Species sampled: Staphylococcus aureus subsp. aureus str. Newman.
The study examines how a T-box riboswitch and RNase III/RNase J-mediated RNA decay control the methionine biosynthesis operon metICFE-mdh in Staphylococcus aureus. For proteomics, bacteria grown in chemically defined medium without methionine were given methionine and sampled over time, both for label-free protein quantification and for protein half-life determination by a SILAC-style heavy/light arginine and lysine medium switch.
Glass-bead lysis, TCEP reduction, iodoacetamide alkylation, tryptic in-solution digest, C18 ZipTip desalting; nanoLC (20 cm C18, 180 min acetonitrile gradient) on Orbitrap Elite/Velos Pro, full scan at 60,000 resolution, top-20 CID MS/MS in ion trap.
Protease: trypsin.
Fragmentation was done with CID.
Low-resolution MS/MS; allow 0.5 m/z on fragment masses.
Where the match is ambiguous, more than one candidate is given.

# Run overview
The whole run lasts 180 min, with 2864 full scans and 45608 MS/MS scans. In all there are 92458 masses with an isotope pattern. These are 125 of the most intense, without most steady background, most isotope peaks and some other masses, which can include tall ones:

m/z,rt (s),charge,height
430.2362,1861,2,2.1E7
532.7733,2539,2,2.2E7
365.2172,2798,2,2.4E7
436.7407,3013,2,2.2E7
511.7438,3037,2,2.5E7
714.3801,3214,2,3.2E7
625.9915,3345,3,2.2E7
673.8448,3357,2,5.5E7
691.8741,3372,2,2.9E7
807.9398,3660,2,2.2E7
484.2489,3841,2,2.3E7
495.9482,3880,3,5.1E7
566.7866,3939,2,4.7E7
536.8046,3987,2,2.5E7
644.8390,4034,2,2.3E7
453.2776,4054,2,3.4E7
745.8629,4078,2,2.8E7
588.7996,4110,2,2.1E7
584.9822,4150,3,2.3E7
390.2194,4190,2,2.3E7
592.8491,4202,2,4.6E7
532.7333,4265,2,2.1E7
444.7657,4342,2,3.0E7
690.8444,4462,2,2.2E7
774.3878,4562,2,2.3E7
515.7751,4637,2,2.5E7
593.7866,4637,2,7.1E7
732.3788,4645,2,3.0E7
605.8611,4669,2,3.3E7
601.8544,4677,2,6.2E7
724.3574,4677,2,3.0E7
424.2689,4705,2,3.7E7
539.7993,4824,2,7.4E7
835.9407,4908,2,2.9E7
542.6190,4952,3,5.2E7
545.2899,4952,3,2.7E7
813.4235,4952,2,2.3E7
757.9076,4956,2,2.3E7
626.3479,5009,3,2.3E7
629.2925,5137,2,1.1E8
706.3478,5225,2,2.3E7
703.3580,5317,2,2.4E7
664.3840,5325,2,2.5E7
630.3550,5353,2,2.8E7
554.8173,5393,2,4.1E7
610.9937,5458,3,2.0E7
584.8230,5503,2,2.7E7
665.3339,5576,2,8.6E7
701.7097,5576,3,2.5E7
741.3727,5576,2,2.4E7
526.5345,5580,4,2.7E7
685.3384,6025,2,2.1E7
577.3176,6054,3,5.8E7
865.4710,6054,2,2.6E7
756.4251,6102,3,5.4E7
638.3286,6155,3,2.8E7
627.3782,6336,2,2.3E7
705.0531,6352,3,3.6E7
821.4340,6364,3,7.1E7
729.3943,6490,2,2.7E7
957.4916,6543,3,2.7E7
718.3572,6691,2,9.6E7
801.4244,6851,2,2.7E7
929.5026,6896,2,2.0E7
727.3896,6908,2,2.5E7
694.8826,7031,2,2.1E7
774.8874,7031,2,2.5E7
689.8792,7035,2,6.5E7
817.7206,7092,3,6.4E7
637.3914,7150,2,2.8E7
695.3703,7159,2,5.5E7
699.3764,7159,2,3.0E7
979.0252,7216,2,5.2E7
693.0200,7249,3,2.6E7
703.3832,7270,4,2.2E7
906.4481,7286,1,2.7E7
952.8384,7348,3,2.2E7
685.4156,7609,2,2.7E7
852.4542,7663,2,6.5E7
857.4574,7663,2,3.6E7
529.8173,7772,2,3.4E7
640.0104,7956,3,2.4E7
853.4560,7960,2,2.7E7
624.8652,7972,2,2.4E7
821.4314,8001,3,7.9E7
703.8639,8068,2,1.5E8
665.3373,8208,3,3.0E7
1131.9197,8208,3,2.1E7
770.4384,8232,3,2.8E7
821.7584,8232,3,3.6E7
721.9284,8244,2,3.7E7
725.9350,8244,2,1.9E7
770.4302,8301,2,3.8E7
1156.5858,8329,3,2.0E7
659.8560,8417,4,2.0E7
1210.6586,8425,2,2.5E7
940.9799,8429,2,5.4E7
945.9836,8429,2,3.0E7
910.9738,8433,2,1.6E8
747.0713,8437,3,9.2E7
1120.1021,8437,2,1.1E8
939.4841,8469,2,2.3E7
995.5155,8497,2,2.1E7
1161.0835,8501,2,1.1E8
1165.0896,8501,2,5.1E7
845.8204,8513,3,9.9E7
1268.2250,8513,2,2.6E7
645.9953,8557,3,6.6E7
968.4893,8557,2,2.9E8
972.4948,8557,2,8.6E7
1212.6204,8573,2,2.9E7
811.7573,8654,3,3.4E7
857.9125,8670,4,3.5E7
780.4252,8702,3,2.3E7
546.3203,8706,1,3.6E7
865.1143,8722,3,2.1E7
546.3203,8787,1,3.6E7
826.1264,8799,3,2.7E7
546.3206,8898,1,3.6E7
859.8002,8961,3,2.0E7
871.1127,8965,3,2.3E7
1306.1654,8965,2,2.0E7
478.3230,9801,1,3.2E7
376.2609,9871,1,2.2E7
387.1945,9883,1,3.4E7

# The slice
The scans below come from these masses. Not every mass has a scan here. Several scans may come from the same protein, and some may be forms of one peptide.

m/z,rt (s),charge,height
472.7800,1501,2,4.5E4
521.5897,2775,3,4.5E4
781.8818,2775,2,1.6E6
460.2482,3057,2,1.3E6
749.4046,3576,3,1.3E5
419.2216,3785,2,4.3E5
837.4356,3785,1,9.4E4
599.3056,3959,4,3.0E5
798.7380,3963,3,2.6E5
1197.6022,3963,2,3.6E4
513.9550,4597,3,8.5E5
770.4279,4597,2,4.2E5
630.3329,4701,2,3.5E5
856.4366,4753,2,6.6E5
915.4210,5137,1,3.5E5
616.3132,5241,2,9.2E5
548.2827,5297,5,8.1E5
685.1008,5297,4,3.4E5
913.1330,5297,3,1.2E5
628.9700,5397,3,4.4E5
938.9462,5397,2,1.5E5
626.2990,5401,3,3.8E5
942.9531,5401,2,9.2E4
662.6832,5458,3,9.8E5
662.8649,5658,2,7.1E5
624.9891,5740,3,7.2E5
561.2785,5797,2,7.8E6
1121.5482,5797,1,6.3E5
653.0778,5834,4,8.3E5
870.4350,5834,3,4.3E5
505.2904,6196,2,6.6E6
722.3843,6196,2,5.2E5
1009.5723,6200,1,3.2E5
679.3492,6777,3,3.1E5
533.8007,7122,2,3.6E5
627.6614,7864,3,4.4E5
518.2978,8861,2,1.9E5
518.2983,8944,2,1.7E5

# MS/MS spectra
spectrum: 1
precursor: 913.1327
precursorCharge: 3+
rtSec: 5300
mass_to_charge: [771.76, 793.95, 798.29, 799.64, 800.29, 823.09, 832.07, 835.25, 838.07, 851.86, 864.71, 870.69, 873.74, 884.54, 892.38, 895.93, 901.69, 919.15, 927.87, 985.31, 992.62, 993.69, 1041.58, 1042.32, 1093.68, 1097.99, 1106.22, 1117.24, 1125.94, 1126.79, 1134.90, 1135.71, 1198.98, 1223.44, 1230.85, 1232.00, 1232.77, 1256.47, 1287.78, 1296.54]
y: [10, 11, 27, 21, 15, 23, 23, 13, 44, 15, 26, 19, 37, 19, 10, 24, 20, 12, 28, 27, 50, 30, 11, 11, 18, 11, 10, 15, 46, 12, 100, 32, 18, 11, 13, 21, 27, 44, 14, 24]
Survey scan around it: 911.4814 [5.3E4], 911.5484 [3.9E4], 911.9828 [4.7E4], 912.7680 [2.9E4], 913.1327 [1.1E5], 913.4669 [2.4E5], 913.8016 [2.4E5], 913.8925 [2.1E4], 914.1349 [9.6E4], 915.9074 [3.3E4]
Assignment: LLDKGEIDANYFQHTPYLNTEKK
How sure: near certain, 99%
Protein: Lipoprotein (NWMN_0782, A0A0H3K6X5)
Peak assignments: {"y8+": 992.62, "y9+": 1093.68, "y10+": 1230.85, "y13++": 835.25, "y15++": 927.87, "y16++": 985.31, "y17++": 1041.58, "y18++": 1106.22, "y19++": 1134.90, "y20++": 1198.98, "y21++": 1256.47, "y21+++": 838.07, "b8+": 884.54, "b11+": 1232.77, "b14++": 823.09, "b15++": 873.74, "b19++": 1117.24, "b22++": 1296.54, "b15-H2O++ or b22+++": 864.71, "y8+ iso1": 993.69}

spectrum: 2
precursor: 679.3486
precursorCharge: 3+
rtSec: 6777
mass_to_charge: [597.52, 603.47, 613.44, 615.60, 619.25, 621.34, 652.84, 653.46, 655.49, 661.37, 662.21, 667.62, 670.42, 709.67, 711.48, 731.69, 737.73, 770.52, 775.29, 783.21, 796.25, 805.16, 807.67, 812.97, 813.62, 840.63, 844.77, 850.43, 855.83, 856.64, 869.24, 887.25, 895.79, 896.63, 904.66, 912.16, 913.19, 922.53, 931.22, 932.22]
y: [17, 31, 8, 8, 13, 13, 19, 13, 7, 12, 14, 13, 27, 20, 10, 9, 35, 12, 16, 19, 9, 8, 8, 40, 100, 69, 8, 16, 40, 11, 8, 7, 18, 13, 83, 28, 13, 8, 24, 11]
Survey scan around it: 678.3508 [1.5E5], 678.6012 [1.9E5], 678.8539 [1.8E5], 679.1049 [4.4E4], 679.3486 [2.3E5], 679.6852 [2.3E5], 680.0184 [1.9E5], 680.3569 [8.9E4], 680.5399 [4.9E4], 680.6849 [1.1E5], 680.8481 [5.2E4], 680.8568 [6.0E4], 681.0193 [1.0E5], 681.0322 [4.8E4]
Assignment: DIQDFINEKYN(+0.98)GAVIPAK
How sure: likely, 75%
Alternatives: something else [long shot, 25%]
Protein: Lipoprotein (NWMN_0782, A0A0H3K6X5), if the peptide is right
Peak assignments: {"y7+": 655.49, "y8+": 770.52, "y12++": 652.84, "y13++": 709.67, "y14++": 783.21, "y15++": 840.63, "y16++": 904.66, "y16+++": 603.47, "b5+": 619.25, "b14++": 805.16}

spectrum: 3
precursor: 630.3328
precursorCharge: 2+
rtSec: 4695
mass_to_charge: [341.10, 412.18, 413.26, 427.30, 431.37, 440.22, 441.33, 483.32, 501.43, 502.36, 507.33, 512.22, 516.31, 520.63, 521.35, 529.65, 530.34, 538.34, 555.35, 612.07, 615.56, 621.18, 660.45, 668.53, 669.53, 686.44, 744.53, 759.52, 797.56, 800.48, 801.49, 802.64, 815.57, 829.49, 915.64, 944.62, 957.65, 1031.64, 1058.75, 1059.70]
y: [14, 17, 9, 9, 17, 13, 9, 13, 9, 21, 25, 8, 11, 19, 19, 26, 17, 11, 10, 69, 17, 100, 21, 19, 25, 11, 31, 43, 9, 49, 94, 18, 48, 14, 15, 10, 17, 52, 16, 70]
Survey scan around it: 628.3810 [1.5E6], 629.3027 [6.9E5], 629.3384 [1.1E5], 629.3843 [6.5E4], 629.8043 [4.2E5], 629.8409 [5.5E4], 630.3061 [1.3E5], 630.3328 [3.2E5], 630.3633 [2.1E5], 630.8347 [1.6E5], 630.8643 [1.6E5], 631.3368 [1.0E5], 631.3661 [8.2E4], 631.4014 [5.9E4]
Assignment: LDSEAEIAYIK(+8.01)
How sure: near certain, 99%
Protein: Methionine--tRNA ligase (metG, P67578)
Peak assignments: {"y3+": 431.37, "y4+": 502.36, "y5+": 615.56, "y6+": 744.53, "y7+": 815.57, "y8+": 944.62, "y9+": 1031.64, "b5+": 516.31, "b8+": 829.49, "y7-H2O+": 797.56, "b4-H2O+": 427.30, "precursor-H2O++": 621.18}

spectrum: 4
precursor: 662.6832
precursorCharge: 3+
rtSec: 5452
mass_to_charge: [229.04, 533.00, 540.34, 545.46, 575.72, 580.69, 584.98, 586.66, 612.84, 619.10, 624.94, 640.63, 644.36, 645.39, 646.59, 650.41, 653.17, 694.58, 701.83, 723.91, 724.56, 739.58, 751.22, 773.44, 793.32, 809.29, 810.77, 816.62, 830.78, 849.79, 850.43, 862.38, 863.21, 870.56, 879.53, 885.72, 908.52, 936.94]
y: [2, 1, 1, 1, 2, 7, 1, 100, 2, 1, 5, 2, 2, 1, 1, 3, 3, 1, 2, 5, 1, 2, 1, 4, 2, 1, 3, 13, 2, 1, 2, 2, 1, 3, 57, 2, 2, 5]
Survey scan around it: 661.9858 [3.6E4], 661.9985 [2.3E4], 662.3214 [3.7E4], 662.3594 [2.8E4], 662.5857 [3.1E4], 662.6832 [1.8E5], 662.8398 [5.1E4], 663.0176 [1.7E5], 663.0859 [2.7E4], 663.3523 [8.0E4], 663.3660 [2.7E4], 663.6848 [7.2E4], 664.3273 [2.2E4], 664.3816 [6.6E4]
Assignment: IDPDVEVDK(+8.01)GTDALQNLK(+8.01)
How sure: very likely, 90%
Protein: Lipid II:glycine glycyltransferase (femX, P0C1Q0)
Peak assignments: {"y13++": 723.91, "y14++": 773.44, "y16++": 879.53, "y16+++": 586.66, "y17++": 936.94, "y12-H2O++": 650.41, "y16-H2O++": 870.56}

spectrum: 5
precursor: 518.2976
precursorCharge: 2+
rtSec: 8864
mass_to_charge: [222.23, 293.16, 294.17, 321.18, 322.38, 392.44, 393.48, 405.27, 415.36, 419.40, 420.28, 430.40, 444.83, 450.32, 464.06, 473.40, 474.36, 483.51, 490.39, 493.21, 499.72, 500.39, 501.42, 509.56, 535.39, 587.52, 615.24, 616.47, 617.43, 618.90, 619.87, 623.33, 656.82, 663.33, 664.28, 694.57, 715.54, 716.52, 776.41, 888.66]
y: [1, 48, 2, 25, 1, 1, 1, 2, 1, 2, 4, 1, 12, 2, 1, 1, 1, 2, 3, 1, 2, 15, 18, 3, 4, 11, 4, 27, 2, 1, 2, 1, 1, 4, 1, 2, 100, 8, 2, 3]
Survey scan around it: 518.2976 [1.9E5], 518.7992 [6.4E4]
Assignment: no reliable match

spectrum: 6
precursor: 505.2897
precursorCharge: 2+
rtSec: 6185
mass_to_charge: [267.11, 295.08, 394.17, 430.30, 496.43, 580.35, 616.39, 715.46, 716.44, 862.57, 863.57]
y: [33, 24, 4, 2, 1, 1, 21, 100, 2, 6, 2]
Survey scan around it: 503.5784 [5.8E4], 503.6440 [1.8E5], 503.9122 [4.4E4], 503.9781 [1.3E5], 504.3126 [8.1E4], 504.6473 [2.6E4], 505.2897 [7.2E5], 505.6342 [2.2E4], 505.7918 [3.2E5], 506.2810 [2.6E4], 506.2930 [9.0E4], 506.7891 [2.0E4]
Assignment: FFVDAGLIK
How sure: near certain, 99%
Protein: Lipoprotein (NWMN_0782, A0A0H3K6X5)
Peak assignments: {"y4+": 430.30, "y6+": 616.39, "y7+": 715.46, "y8+": 862.57, "b2+": 295.08, "b3+": 394.17, "b5+": 580.35, "a2+": 267.11, "y7+ iso1": 716.44}

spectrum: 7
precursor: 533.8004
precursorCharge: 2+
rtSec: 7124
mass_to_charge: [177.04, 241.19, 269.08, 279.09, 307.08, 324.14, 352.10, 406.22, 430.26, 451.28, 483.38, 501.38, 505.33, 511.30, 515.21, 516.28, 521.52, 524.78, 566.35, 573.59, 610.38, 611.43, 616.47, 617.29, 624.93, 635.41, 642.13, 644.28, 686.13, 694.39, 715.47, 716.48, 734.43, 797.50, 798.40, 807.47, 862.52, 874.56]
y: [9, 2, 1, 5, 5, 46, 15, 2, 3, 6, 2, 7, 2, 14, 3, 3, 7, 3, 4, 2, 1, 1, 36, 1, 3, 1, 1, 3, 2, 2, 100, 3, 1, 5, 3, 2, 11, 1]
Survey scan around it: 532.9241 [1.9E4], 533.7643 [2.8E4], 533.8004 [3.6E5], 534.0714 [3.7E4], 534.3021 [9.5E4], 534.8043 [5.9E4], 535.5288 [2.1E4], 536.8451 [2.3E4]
Against scan 6, the neutral mass is about 57.02 Da heavier. The peaks in common include that scan's y4+, y6+, y7+ and y8+. Shifted by that mass: that scan's b2+ to 352.10, b3+ to 451.28.
Assignment: (+57.02)-FFVDAGLIK
How sure: very likely, 85%
Alternatives: something else [long shot, 15%]
Protein: Lipoprotein (NWMN_0782, A0A0H3K6X5)
Peak assignments: {"y4+": 430.26, "y5+": 501.38, "y6+": 616.47, "y7+": 715.47, "y8+": 862.52, "b2+": 352.10, "b3+": 451.28, "b4+": 566.35, "b6+": 694.39, "b7+": 807.47, "y5-H2O+": 483.38, "a1+": 177.04, "a2+": 324.14, "precursor-H2O++": 524.78, "y6+ iso1": 617.29, "y7+ iso1": 716.48}

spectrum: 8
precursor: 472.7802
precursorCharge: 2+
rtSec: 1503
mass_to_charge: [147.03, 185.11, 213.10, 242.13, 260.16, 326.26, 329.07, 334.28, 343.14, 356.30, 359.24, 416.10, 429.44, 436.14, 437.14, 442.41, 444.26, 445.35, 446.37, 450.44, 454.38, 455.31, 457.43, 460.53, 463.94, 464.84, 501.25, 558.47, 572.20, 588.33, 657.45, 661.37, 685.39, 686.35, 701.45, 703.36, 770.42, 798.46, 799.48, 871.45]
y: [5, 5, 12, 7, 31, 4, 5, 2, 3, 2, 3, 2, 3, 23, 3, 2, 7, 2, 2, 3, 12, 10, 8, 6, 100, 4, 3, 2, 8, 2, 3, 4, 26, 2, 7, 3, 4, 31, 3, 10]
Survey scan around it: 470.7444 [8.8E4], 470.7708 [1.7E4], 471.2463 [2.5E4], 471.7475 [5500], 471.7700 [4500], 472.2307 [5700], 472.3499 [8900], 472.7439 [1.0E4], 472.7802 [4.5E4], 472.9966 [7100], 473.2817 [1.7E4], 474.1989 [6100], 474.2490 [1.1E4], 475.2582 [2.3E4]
Assignment: SRAEQLIK
How sure: near certain, 99%
Protein: GTP cyclohydrolase 1 type 2 homolog (NWMN_1462, A0A0H3K8D9)
Peak assignments: {"y1+": 147.03, "y2+": 260.16, "y4+": 501.25, "y6+": 701.45, "y7++": 429.44, "b4+": 444.26, "b5+": 572.20, "b6+": 685.39, "b7+": 798.46, "y3-NH3+": 356.30, "a6+": 657.45, "a7+": 770.42, "precursor-H2O++": 463.94, "b4+ iso1": 445.35, "b6+ iso1": 686.35, "b7+ iso1": 799.48}

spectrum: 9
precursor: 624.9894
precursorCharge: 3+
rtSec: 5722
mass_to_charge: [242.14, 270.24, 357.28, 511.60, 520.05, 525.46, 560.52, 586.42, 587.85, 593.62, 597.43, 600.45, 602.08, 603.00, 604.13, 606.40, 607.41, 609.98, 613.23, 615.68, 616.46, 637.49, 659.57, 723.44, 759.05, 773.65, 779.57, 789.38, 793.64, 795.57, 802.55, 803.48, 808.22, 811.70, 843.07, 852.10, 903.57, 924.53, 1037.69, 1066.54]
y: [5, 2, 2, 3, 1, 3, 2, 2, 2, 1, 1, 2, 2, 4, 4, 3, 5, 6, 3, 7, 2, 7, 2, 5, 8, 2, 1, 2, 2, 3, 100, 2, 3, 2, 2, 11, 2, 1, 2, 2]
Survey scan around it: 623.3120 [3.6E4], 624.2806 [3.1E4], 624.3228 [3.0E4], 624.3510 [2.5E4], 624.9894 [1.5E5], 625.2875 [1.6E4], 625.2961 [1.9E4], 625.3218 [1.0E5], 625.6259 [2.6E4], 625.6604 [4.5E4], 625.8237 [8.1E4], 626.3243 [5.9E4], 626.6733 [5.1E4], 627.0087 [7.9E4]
Assignment: (+57.02)-IVSAGDVHLEPMAVYSK
How sure: very likely, 85%
Alternatives: something else [long shot, 15%]
Protein: Lipoprotein (NWMN_0782, A0A0H3K6X5)
Peak assignments: {"y7+": 795.57, "y9+": 1037.69, "y11++": 637.49, "y13++": 723.44, "y14++": 759.05, "y15++": 802.55, "y16++": 852.10, "b2+": 270.24}

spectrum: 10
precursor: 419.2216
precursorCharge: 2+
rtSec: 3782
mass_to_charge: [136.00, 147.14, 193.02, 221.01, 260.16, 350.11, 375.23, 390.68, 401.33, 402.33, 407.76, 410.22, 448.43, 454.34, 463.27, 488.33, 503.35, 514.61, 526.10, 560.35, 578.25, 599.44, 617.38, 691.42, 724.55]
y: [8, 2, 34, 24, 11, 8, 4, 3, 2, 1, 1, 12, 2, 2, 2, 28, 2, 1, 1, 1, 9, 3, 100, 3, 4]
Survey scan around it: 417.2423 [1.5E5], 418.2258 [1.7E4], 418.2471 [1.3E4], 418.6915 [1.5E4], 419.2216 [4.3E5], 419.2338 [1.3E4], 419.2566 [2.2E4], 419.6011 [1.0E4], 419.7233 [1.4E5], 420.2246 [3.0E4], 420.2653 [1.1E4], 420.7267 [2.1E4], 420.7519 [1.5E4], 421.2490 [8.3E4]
Assignment: GYELDIK
How sure: near certain, 99%
Protein: Lipoprotein (NWMN_0782, A0A0H3K6X5)
Peak assignments: {"y1+": 147.14, "y2+": 260.16, "y3+": 375.23, "y4+": 488.33, "y5+": 617.38, "y6++": 390.68, "b2+": 221.01, "b3+": 350.11, "b4+": 463.27, "b5+": 578.25, "b6+": 691.42, "y5-H2O+": 599.44, "a2+": 193.02, "precursor-H2O++": 410.22, "imm. Y": 136.00}

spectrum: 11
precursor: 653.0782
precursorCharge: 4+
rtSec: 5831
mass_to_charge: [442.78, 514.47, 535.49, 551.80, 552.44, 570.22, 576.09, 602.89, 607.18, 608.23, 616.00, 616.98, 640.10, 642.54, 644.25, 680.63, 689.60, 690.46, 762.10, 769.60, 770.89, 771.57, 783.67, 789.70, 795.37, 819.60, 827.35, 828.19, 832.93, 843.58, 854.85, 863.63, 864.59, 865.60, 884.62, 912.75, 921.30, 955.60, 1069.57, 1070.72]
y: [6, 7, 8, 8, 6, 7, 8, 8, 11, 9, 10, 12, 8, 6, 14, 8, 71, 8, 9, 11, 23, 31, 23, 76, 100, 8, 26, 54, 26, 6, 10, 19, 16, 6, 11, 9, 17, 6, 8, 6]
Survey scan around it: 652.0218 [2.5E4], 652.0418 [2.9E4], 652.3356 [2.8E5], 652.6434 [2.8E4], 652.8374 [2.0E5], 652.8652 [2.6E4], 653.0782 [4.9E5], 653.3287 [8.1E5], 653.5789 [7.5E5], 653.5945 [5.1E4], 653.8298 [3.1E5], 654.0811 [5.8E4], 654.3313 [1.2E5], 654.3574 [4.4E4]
Relative to scan 1, this peptide measures about 128.09 Da lighter. Recurring here: that scan's b8+. Shifted by that mass, divided by the ion's charge: scan 1's y13++ to 770.89 (y12++ here), y15++ to 863.63 (y14++ here), y16++ to 921.30 (y15++ here), y21+++ to 795.37 (y20+++ here).
Assignment: LLDKGEIDANYFQHTPYLNTEK
How sure: near certain, 99%
Protein: Lipoprotein (NWMN_0782, A0A0H3K6X5)
Peak assignments: {"y9++": 551.80, "y10++": 616.00, "y11++": 689.60, "y12++": 770.89, "y12+++": 514.47, "y13++": 828.19, "y14++": 863.63, "y15++": 921.30, "y20+++": 795.37, "y21+++": 832.93, "b7+": 769.60, "b8+": 884.62, "b8++": 442.78, "b9+": 955.60, "b10+": 1069.57, "b10++": 535.49, "b11++": 616.98, "y11-H2O++": 680.63, "y12-H2O++": 762.10}

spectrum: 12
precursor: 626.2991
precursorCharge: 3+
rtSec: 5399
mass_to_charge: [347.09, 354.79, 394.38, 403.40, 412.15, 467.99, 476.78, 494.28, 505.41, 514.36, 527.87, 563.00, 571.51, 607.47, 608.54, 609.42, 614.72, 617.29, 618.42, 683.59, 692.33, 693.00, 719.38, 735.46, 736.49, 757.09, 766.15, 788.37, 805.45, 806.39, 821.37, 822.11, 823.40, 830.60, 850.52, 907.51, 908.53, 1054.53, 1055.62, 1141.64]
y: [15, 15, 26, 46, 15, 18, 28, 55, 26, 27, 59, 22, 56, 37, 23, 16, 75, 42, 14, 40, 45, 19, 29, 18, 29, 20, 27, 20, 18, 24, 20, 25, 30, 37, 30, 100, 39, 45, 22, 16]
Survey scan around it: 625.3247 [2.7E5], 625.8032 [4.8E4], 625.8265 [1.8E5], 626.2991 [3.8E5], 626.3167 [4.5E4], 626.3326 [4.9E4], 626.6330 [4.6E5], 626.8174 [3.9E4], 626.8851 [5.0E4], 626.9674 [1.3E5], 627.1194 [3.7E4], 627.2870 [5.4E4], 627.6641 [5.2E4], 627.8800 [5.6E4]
Assignment: QGEHGNISFGDQLFEAK
How sure: near certain, 99%
Protein: PTS system glucose-specific EIICBA component (ptsG, A6QDH3)
Peak assignments: {"y3+": 347.09, "y4+": 494.28, "y5+": 607.47, "y6+": 735.46, "y7+": 850.52, "y8+": 907.51, "y9+": 1054.53, "y9++": 527.87, "y10+": 1141.64, "y10++": 571.51, "b7+": 736.49, "b8+": 823.40, "b8++": 412.15, "b10++": 514.36, "b13++": 692.33, "b14++": 766.15, "b15++": 830.60, "b7-NH3+": 719.38, "b8-H2O+": 805.45, "b8-NH3+": 806.39, "b8-H2O++": 403.40, "b9-H2O++": 476.78, "b10-H2O++": 505.41, "b13-H2O++": 683.59, "b14-H2O++": 757.09, "b15-H2O++": 821.37, "b11-H2O++ or y10-NH3++": 563.00, "y8+ iso1": 908.53, "y9+ iso1": 1055.62}

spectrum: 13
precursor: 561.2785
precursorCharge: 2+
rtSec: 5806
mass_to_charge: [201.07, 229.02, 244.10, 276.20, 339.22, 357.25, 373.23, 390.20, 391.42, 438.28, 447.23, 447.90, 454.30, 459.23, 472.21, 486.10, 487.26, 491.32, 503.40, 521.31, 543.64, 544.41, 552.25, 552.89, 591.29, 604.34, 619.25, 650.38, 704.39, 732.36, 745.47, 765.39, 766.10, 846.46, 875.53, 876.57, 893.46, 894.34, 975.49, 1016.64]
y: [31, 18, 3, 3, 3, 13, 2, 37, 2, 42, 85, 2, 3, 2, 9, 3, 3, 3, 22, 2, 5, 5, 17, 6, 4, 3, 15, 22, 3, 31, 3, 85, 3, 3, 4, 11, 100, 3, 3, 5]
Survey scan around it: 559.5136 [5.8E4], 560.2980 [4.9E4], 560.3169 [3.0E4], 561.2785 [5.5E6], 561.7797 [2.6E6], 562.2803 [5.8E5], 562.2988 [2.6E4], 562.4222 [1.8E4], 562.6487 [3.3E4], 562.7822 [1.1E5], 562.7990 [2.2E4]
Assignment: DIQDFINEK
How sure: near certain, 99%
Protein: Lipoprotein (NWMN_0782, A0A0H3K6X5)
Peak assignments: {"y2+": 276.20, "y3+": 390.20, "y4+": 503.40, "y5+": 650.38, "y6+": 765.39, "y7+": 893.46, "y7++": 447.23, "b2+": 229.02, "b3+": 357.25, "b4+": 472.21, "b5+": 619.25, "b6+": 732.36, "b7+": 846.46, "b8+": 975.49, "y3-NH3+": 373.23, "y7-H2O+": 875.53, "y7-NH3+": 876.57, "y7-H2O++": 438.28, "b3-H2O+": 339.22, "b4-H2O+": 454.30, "a2+": 201.07, "a5+": 591.29, "a6+": 704.39, "precursor-H2O++": 552.25, "y7+ iso1": 894.34}

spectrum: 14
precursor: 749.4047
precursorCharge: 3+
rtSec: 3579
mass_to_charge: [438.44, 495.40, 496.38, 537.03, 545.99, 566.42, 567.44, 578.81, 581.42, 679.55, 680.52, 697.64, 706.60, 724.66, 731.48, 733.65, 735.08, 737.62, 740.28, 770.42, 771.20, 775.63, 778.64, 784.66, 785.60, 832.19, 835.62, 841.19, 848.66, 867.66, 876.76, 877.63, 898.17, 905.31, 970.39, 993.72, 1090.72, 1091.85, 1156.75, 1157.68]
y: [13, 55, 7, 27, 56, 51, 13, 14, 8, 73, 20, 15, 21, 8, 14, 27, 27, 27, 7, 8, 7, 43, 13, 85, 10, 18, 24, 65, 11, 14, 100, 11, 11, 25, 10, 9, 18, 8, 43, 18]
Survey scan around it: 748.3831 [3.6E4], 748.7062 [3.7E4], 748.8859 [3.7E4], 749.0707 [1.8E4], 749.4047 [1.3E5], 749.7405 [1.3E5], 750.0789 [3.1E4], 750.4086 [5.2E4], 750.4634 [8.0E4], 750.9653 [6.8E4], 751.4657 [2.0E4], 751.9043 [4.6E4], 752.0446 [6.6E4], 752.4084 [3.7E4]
Assignment: no reliable match

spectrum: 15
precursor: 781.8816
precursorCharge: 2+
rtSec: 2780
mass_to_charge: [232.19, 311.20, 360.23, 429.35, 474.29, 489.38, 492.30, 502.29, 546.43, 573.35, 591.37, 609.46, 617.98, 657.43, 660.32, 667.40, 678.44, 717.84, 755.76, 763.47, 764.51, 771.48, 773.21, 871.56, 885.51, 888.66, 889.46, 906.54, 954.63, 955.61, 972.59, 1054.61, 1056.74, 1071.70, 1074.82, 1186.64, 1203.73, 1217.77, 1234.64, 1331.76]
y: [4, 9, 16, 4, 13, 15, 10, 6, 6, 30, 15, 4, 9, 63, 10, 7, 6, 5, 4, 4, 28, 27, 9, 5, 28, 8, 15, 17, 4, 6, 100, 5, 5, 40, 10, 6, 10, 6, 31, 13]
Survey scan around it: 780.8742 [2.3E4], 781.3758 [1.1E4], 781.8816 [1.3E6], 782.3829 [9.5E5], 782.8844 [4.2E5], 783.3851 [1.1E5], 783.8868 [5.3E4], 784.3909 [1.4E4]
Assignment: GATVYVSNNPAEQGR
How sure: near certain, 99%
Protein: Lipoprotein (NWMN_0782, A0A0H3K6X5)
Peak assignments: {"y2+": 232.19, "y3+": 360.23, "y4+": 489.38, "y6+": 657.43, "y7+": 771.48, "y8+": 885.51, "y9+": 972.59, "y10+": 1071.70, "y11+": 1234.64, "y11++": 617.98, "y12++": 667.40, "y13++": 717.84, "b5+": 492.30, "b6+": 591.37, "b7+": 678.44, "b9+": 906.54, "b11+": 1074.82, "b12+": 1203.73, "b13+": 1331.76, "y9-H2O+": 954.63, "y9-NH3+": 955.61, "y10-NH3+": 1054.61, "y11-NH3+": 1217.77, "b4-H2O+": 311.20, "b5-H2O+": 474.29, "b6-H2O+": 573.35, "b7-H2O+": 660.32, "b9-H2O+": 888.66, "b9-NH3+": 889.46, "b11-H2O+": 1056.74, "b12-NH3+": 1186.64, "a8+": 764.51, "precursor-H2O++": 773.21}

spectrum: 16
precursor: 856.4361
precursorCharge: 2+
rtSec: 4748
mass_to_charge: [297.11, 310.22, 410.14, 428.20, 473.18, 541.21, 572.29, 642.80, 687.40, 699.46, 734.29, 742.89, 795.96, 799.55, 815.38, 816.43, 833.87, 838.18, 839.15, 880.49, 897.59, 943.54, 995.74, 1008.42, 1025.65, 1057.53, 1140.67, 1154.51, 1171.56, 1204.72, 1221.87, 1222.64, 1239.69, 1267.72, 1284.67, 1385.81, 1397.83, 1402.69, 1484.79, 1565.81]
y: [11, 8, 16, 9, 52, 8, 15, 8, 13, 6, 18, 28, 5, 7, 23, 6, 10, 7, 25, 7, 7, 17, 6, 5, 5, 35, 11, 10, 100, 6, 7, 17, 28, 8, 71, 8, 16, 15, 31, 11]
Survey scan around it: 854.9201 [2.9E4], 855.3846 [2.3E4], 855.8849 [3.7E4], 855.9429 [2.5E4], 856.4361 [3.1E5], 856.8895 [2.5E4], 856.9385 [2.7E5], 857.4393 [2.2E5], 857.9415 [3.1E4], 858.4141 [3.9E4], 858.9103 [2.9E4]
Assignment: NISIINNQQDVYYK
How sure: near certain, 99%
Protein: GTP cyclohydrolase 1 type 2 homolog (NWMN_1462, A0A0H3K8D9)
Peak assignments: {"y2+": 310.22, "y3+": 473.18, "y4+": 572.29, "y5+": 687.40, "y6+": 815.38, "y7+": 943.54, "y8+": 1057.53, "y9+": 1171.56, "y10+": 1284.67, "y10++": 642.80, "y11+": 1397.83, "y11++": 699.46, "y12+": 1484.79, "y12++": 742.89, "y13++": 799.55, "b4+": 428.20, "b8+": 897.59, "b9+": 1025.65, "b10+": 1140.67, "b11+": 1239.69, "b12+": 1402.69, "b13+": 1565.81, "y9-NH3+": 1154.51, "y10-NH3+": 1267.72, "b3-H2O+": 297.11, "b4-H2O+": 410.14, "b8-NH3+": 880.49, "b9-NH3+": 1008.42, "b11-NH3+": 1222.64, "b12-NH3+": 1385.81, "y6+ iso1": 816.43}

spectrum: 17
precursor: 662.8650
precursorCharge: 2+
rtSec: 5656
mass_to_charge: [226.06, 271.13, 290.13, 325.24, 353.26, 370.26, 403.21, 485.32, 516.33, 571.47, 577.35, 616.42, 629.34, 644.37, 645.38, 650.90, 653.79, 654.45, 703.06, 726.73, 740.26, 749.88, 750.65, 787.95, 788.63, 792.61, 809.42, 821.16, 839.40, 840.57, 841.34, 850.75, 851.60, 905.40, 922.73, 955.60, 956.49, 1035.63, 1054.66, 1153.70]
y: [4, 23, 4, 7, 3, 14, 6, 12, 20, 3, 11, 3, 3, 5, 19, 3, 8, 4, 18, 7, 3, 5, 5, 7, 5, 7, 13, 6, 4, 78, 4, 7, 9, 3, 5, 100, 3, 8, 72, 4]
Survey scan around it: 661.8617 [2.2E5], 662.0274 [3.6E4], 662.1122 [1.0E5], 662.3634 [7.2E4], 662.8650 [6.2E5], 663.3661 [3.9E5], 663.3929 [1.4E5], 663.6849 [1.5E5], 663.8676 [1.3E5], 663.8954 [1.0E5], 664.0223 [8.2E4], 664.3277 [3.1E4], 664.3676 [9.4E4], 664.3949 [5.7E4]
Assignment: GNVVDPNILIDR
How sure: near certain, 99%
Protein: Methionine--tRNA ligase (metG, P67578)
Peak assignments: {"y2+": 290.13, "y3+": 403.21, "y4+": 516.33, "y5+": 629.34, "y7+": 840.57, "y8+": 955.60, "y9+": 1054.66, "y10+": 1153.70, "y10++": 577.35, "b3+": 271.13, "b4+": 370.26, "b5+": 485.32, "b8+": 809.42, "b10+": 1035.63, "b4-NH3+": 353.26, "precursor-H2O++": 653.79, "y8+ iso1": 956.49}

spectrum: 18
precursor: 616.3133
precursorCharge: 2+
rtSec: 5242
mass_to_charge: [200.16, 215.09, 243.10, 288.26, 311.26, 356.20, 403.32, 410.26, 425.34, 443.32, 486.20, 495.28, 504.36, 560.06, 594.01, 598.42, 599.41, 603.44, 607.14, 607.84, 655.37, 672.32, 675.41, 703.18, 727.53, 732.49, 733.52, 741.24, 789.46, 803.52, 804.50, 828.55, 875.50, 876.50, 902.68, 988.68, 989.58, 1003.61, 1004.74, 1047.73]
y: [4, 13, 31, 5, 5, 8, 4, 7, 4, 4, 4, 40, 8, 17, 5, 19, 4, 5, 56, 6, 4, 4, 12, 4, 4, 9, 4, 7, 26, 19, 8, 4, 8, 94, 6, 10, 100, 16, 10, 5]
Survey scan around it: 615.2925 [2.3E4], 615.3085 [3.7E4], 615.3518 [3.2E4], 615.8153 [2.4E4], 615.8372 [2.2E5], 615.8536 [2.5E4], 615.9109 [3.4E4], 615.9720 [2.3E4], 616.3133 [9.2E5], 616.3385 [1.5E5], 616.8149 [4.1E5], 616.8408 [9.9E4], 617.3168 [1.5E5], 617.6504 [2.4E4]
Assignment: LEISNDDFIR(+10.01)
How sure: near certain, 99%
Protein: Methionine--tRNA ligase (metG, P67578)
Peak assignments: {"y5+": 675.41, "y6+": 789.46, "y7+": 876.50, "y8+": 989.58, "y8++": 495.28, "y9++": 560.06, "b2+": 243.10, "b3+": 356.20, "b4+": 443.32, "b6+": 672.32, "b4-H2O+": 425.34, "b6-NH3+": 655.37, "a2+": 215.09, "precursor-H2O++": 607.14}

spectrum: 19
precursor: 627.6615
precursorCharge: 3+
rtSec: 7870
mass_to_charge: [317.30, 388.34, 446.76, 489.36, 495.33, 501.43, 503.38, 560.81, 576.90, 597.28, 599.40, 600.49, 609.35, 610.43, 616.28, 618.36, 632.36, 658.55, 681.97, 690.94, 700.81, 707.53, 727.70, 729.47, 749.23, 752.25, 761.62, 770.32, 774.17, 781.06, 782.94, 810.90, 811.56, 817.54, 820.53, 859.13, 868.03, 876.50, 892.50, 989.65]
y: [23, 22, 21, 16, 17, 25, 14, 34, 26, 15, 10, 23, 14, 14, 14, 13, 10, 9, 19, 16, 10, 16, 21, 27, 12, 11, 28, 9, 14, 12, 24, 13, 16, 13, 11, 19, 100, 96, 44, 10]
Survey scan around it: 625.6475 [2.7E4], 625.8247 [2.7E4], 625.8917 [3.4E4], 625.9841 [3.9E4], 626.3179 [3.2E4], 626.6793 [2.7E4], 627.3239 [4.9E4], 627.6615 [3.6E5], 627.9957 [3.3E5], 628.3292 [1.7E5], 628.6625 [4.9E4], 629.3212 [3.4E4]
Assignment: AGKTEIEYLDEMIAGIK
How sure: near certain, 99%
Protein: Methionine--tRNA ligase (metG, P67578)
Peak assignments: {"y3+": 317.30, "y4+": 388.34, "y5+": 501.43, "y6+": 632.36, "y7+": 761.62, "y8+": 876.50, "y9+": 989.65, "y9++": 495.33, "y10++": 576.90, "b6+": 600.49, "b7+": 729.47, "b8+": 892.50, "b8++": 446.76, "b9++": 503.38, "b10++": 560.81, "b12++": 690.94, "b14++": 782.94, "b15++": 811.56, "b16++": 868.03, "b12-H2O++": 681.97, "b16-H2O++": 859.13}

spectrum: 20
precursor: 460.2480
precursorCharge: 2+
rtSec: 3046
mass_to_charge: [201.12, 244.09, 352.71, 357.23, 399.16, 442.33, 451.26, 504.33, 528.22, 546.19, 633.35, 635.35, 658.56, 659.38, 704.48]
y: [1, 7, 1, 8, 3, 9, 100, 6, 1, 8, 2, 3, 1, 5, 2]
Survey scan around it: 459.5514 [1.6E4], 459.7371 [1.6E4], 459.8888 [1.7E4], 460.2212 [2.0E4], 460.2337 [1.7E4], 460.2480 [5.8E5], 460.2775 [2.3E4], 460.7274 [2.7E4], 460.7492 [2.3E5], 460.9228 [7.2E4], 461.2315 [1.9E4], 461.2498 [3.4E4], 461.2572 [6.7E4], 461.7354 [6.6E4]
Assignment: QSAEFLPK
How sure: near certain, 99%
Protein: Lipoprotein (NWMN_0782, A0A0H3K6X5)
Peak assignments: {"y2+": 244.09, "y3+": 357.23, "y4+": 504.33, "y5+": 633.35, "y6+": 704.48, "b4-NH3+": 399.16, "b5-NH3+": 546.19, "b6-NH3+": 659.38, "precursor-H2O++": 451.26}

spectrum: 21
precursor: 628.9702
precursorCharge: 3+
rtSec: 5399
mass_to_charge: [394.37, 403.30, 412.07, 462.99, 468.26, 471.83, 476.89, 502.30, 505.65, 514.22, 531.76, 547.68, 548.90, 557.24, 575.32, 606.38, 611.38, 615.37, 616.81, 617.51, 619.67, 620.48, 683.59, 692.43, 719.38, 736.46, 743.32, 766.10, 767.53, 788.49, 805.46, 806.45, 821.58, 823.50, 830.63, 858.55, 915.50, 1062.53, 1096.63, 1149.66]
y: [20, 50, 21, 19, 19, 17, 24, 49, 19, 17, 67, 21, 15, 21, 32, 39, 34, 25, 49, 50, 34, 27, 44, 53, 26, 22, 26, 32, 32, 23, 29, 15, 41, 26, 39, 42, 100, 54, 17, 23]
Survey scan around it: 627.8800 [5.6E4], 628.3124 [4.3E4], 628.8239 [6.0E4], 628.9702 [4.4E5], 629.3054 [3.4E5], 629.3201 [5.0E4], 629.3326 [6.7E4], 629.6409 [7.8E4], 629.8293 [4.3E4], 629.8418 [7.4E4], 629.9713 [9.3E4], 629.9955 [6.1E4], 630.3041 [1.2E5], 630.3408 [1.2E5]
Relative to scan 12, the neutral mass is about 8.01 Da heavier. Recurring here: scan 12's b7+, b8+, b8++, b10++, b13++, b14++ and b15++. Moved by the same mass: that scan's y4+ to 502.30, y5+ to 615.37, y6+ to 743.32, y7+ to 858.55, y8+ to 915.50.
Assignment: QGEHGNISFGDQLFEAK(+8.01)
How sure: near certain, 99%
Protein: PTS system glucose-specific EIICBA component (ptsG, A6QDH3)
Peak assignments: {"y4+": 502.30, "y5+": 615.37, "y6+": 743.32, "y7+": 858.55, "y8+": 915.50, "y9+": 1062.53, "y9++": 531.76, "y10+": 1149.66, "y10++": 575.32, "b7+": 736.46, "b8+": 823.50, "b8++": 412.07, "b10++": 514.22, "b13++": 692.43, "b14++": 766.10, "b15++": 830.63, "b7-NH3+": 719.38, "b8-H2O++": 403.30, "b9-H2O++": 476.89, "b15-H2O++": 821.58}

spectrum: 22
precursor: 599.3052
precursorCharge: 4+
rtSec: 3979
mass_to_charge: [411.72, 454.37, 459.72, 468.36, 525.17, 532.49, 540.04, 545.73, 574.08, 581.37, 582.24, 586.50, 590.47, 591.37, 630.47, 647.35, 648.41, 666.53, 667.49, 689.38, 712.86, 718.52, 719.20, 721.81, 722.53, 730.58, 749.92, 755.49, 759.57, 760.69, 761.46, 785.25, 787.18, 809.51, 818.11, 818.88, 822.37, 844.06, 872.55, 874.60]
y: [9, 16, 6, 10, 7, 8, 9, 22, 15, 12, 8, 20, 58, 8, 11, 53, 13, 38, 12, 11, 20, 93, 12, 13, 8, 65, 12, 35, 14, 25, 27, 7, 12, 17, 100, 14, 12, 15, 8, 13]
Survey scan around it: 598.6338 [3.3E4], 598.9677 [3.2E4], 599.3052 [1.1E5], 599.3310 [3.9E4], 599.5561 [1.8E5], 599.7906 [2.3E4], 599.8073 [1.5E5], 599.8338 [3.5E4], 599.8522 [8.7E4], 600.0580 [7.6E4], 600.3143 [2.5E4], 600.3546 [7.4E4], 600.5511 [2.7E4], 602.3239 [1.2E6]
Assignment: LQSHIENLQNRGEDIGNEISK
How sure: near certain, 99%
Protein: Uncharacterized protein (NWMN_1730, A0A0H3K972)
Peak assignments: {"y5+": 590.47, "y6+": 647.35, "y12++": 666.53, "y13++": 730.58, "y14++": 787.18, "y14+++": 525.17, "y15++": 844.06, "y19+++": 718.52, "y20+++": 761.46, "b7+": 822.37, "b8++": 468.36, "b9++": 532.49, "b14++": 818.11, "b15++": 874.60, "y6-NH3+": 630.47, "b13++ or y7+": 760.69, "y5+ iso1": 591.37, "y6+ iso1": 648.41}

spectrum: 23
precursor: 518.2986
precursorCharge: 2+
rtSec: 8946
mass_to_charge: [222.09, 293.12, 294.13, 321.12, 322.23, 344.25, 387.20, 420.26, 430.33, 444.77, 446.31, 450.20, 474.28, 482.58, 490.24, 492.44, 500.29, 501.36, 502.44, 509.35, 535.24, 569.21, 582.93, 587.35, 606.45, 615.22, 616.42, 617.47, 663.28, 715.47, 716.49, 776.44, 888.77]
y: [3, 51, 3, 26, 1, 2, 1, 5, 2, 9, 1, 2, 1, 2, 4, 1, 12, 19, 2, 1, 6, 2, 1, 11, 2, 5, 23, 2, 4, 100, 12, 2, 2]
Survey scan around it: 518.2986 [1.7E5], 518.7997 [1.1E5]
Assignment: no confident match

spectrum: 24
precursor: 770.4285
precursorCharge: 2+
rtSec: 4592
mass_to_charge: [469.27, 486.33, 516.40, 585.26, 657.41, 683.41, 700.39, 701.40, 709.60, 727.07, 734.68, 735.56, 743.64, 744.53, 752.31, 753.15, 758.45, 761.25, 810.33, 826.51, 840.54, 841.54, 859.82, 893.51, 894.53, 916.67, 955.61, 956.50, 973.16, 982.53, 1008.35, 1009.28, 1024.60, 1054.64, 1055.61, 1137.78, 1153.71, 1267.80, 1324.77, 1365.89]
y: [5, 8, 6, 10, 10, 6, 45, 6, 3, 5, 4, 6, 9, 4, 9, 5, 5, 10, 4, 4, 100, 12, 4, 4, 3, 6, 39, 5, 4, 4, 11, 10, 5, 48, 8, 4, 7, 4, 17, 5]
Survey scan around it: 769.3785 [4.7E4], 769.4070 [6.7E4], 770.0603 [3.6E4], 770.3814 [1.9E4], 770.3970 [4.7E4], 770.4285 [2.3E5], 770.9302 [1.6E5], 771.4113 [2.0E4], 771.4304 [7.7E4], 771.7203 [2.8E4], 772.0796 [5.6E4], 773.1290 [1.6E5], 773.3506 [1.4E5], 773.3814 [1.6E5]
Relative to scan 17, this peptide measures about 215.13 Da heavier. The peaks in common include scan 17's y4+, y7+, y8+, y9+ and y10+. Moved by the same mass: that scan's b3+ to 486.33 (b5+ here), b4+ to 585.26 (b6+ here), b5+ to 700.39 (b7+ here), b8+ to 1024.60 (b10+ here).
Assignment: SKGNVVDPNILIDR
How sure: near certain, 99%
Protein: Methionine--tRNA ligase (metG, P67578)
Peak assignments: {"y4+": 516.40, "y6+": 743.64, "y7+": 840.54, "y8+": 955.61, "y9+": 1054.64, "y10+": 1153.71, "y11+": 1267.80, "y12+": 1324.77, "y13++": 727.07, "b5+": 486.33, "b6+": 585.26, "b7+": 700.39, "b10+": 1024.60, "b11+": 1137.78, "b13+": 1365.89, "b5-NH3+": 469.27, "b7-NH3+": 683.41, "b9-H2O+": 893.51, "precursor-H2O++": 761.25, "b7+ iso1": 701.40, "y6+ iso1": 744.53, "y7+ iso1": 841.54, "y8+ iso1": 956.50, "y9+ iso1": 1055.61}

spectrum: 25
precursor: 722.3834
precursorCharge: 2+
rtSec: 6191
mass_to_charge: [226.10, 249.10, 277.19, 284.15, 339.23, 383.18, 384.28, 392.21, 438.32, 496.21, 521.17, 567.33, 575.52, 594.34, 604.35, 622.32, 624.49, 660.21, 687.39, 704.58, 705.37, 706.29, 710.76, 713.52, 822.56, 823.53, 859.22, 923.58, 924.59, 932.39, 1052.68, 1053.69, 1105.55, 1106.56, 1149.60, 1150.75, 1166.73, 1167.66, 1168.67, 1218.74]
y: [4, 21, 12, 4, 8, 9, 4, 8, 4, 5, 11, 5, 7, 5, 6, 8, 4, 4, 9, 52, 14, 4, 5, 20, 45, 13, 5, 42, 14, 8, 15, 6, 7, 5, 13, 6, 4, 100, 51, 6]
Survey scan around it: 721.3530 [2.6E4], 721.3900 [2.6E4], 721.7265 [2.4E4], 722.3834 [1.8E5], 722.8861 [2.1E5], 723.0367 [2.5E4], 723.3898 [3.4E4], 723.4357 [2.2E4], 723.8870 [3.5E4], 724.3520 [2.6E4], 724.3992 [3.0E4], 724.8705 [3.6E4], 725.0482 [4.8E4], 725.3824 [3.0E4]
Assignment: YIDETTPWVLAK(+8.01)
How sure: near certain, 99%
Protein: Methionine--tRNA ligase (metG, P67578)
Peak assignments: {"y2+": 226.10, "y3+": 339.23, "y4+": 438.32, "y5+": 624.49, "y7+": 822.56, "y8+": 923.58, "y9+": 1052.68, "y10+": 1167.66, "b2+": 277.19, "b3+": 392.21, "b4+": 521.17, "b5+": 622.32, "b9+": 1105.55, "b10+": 1218.74, "y10-H2O+": 1149.60, "y10-H2O++": 575.52, "b5-H2O+": 604.35, "a2+": 249.10, "a5+": 594.34, "precursor-H2O++": 713.52, "y7+ iso1": 823.53, "y8+ iso1": 924.59, "y9+ iso1": 1053.69, "b9+ iso1": 1106.56, "y10-H2O+ iso1": 1150.75, "y10+ iso1": 1168.67}

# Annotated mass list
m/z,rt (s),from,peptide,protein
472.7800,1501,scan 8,SRAEQLIK,GTP cyclohydrolase 1 type 2 homolog (A0A0H3K8D9)
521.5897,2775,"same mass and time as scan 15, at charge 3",GATVYVSNNPAEQGR,Lipoprotein (A0A0H3K6X5)
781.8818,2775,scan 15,GATVYVSNNPAEQGR,Lipoprotein (A0A0H3K6X5)
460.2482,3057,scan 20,QSAEFLPK,Lipoprotein (A0A0H3K6X5)
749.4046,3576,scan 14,no label,-
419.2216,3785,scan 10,GYELDIK,Lipoprotein (A0A0H3K6X5)
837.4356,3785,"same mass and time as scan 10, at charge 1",GYELDIK,Lipoprotein (A0A0H3K6X5)
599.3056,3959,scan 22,LQSHIENLQNRGEDIGNEISK,Uncharacterized protein (A0A0H3K972)
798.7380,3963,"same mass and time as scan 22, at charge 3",LQSHIENLQNRGEDIGNEISK,Uncharacterized protein (A0A0H3K972)
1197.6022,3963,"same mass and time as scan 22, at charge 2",LQSHIENLQNRGEDIGNEISK,Uncharacterized protein (A0A0H3K972)
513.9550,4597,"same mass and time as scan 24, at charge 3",SKGNVVDPNILIDR,metG
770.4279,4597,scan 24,SKGNVVDPNILIDR,metG
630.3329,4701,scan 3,LDSEAEIAYIK(+8.01),metG
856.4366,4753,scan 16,NISIINNQQDVYYK,GTP cyclohydrolase 1 type 2 homolog (A0A0H3K8D9)
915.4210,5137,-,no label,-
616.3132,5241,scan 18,LEISNDDFIR(+10.01),metG
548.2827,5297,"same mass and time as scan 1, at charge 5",LLDKGEIDANYFQHTPYLNTEKK,Lipoprotein (A0A0H3K6X5)
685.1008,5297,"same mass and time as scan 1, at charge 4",LLDKGEIDANYFQHTPYLNTEKK,Lipoprotein (A0A0H3K6X5)
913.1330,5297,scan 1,LLDKGEIDANYFQHTPYLNTEKK,Lipoprotein (A0A0H3K6X5)
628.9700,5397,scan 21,QGEHGNISFGDQLFEAK(+8.01),ptsG
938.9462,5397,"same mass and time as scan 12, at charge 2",QGEHGNISFGDQLFEAK,ptsG
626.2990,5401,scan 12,QGEHGNISFGDQLFEAK,ptsG
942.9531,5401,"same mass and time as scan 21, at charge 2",QGEHGNISFGDQLFEAK(+8.01),ptsG
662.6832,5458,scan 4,IDPDVEVDK(+8.01)GTDALQNLK(+8.01),femX
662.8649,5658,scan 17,GNVVDPNILIDR,metG
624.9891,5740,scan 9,(+57.02)-IVSAGDVHLEPMAVYSK,Lipoprotein (A0A0H3K6X5)
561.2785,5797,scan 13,DIQDFINEK,Lipoprotein (A0A0H3K6X5)
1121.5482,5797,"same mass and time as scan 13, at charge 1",DIQDFINEK,Lipoprotein (A0A0H3K6X5)
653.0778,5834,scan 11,LLDKGEIDANYFQHTPYLNTEK,Lipoprotein (A0A0H3K6X5)
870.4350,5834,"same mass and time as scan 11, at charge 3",LLDKGEIDANYFQHTPYLNTEK,Lipoprotein (A0A0H3K6X5)
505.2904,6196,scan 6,FFVDAGLIK,Lipoprotein (A0A0H3K6X5)
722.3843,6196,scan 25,YIDETTPWVLAK(+8.01),metG
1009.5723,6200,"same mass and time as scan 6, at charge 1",FFVDAGLIK,Lipoprotein (A0A0H3K6X5)
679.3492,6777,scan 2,DIQDFINEKYN(+0.98)GAVIPAK (uncertain),"Lipoprotein (A0A0H3K6X5), if the peptide is right"
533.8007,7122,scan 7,(+57.02)-FFVDAGLIK,Lipoprotein (A0A0H3K6X5)
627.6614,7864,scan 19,AGKTEIEYLDEMIAGIK,metG
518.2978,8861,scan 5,no label,-
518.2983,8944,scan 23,no label,-

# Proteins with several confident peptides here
- Scans 1, 6, 7, 9, 10, 11, 13, 15 and 20: 8 peptides of Lipoprotein (NWMN_0782, A0A0H3K6X5). These scans cover residues 57-63, 74-96, 102-118, 129-143, 147-155, 183-190 and 256-264 of its 273 residues. Scan 2 may belong here too.
- Scans 3, 17, 18, 19, 24 and 25: 6 peptides of Methionine--tRNA ligase (metG, P67578). These scans cover residues 64-80, 86-95, 312-325, 434-445 and 522-532 of its 657 residues.
- Scans 8 and 16: 2 peptides of GTP cyclohydrolase 1 type 2 homolog (NWMN_1462, A0A0H3K8D9). These scans cover residues 120-133 and 208-215 of its 366 residues.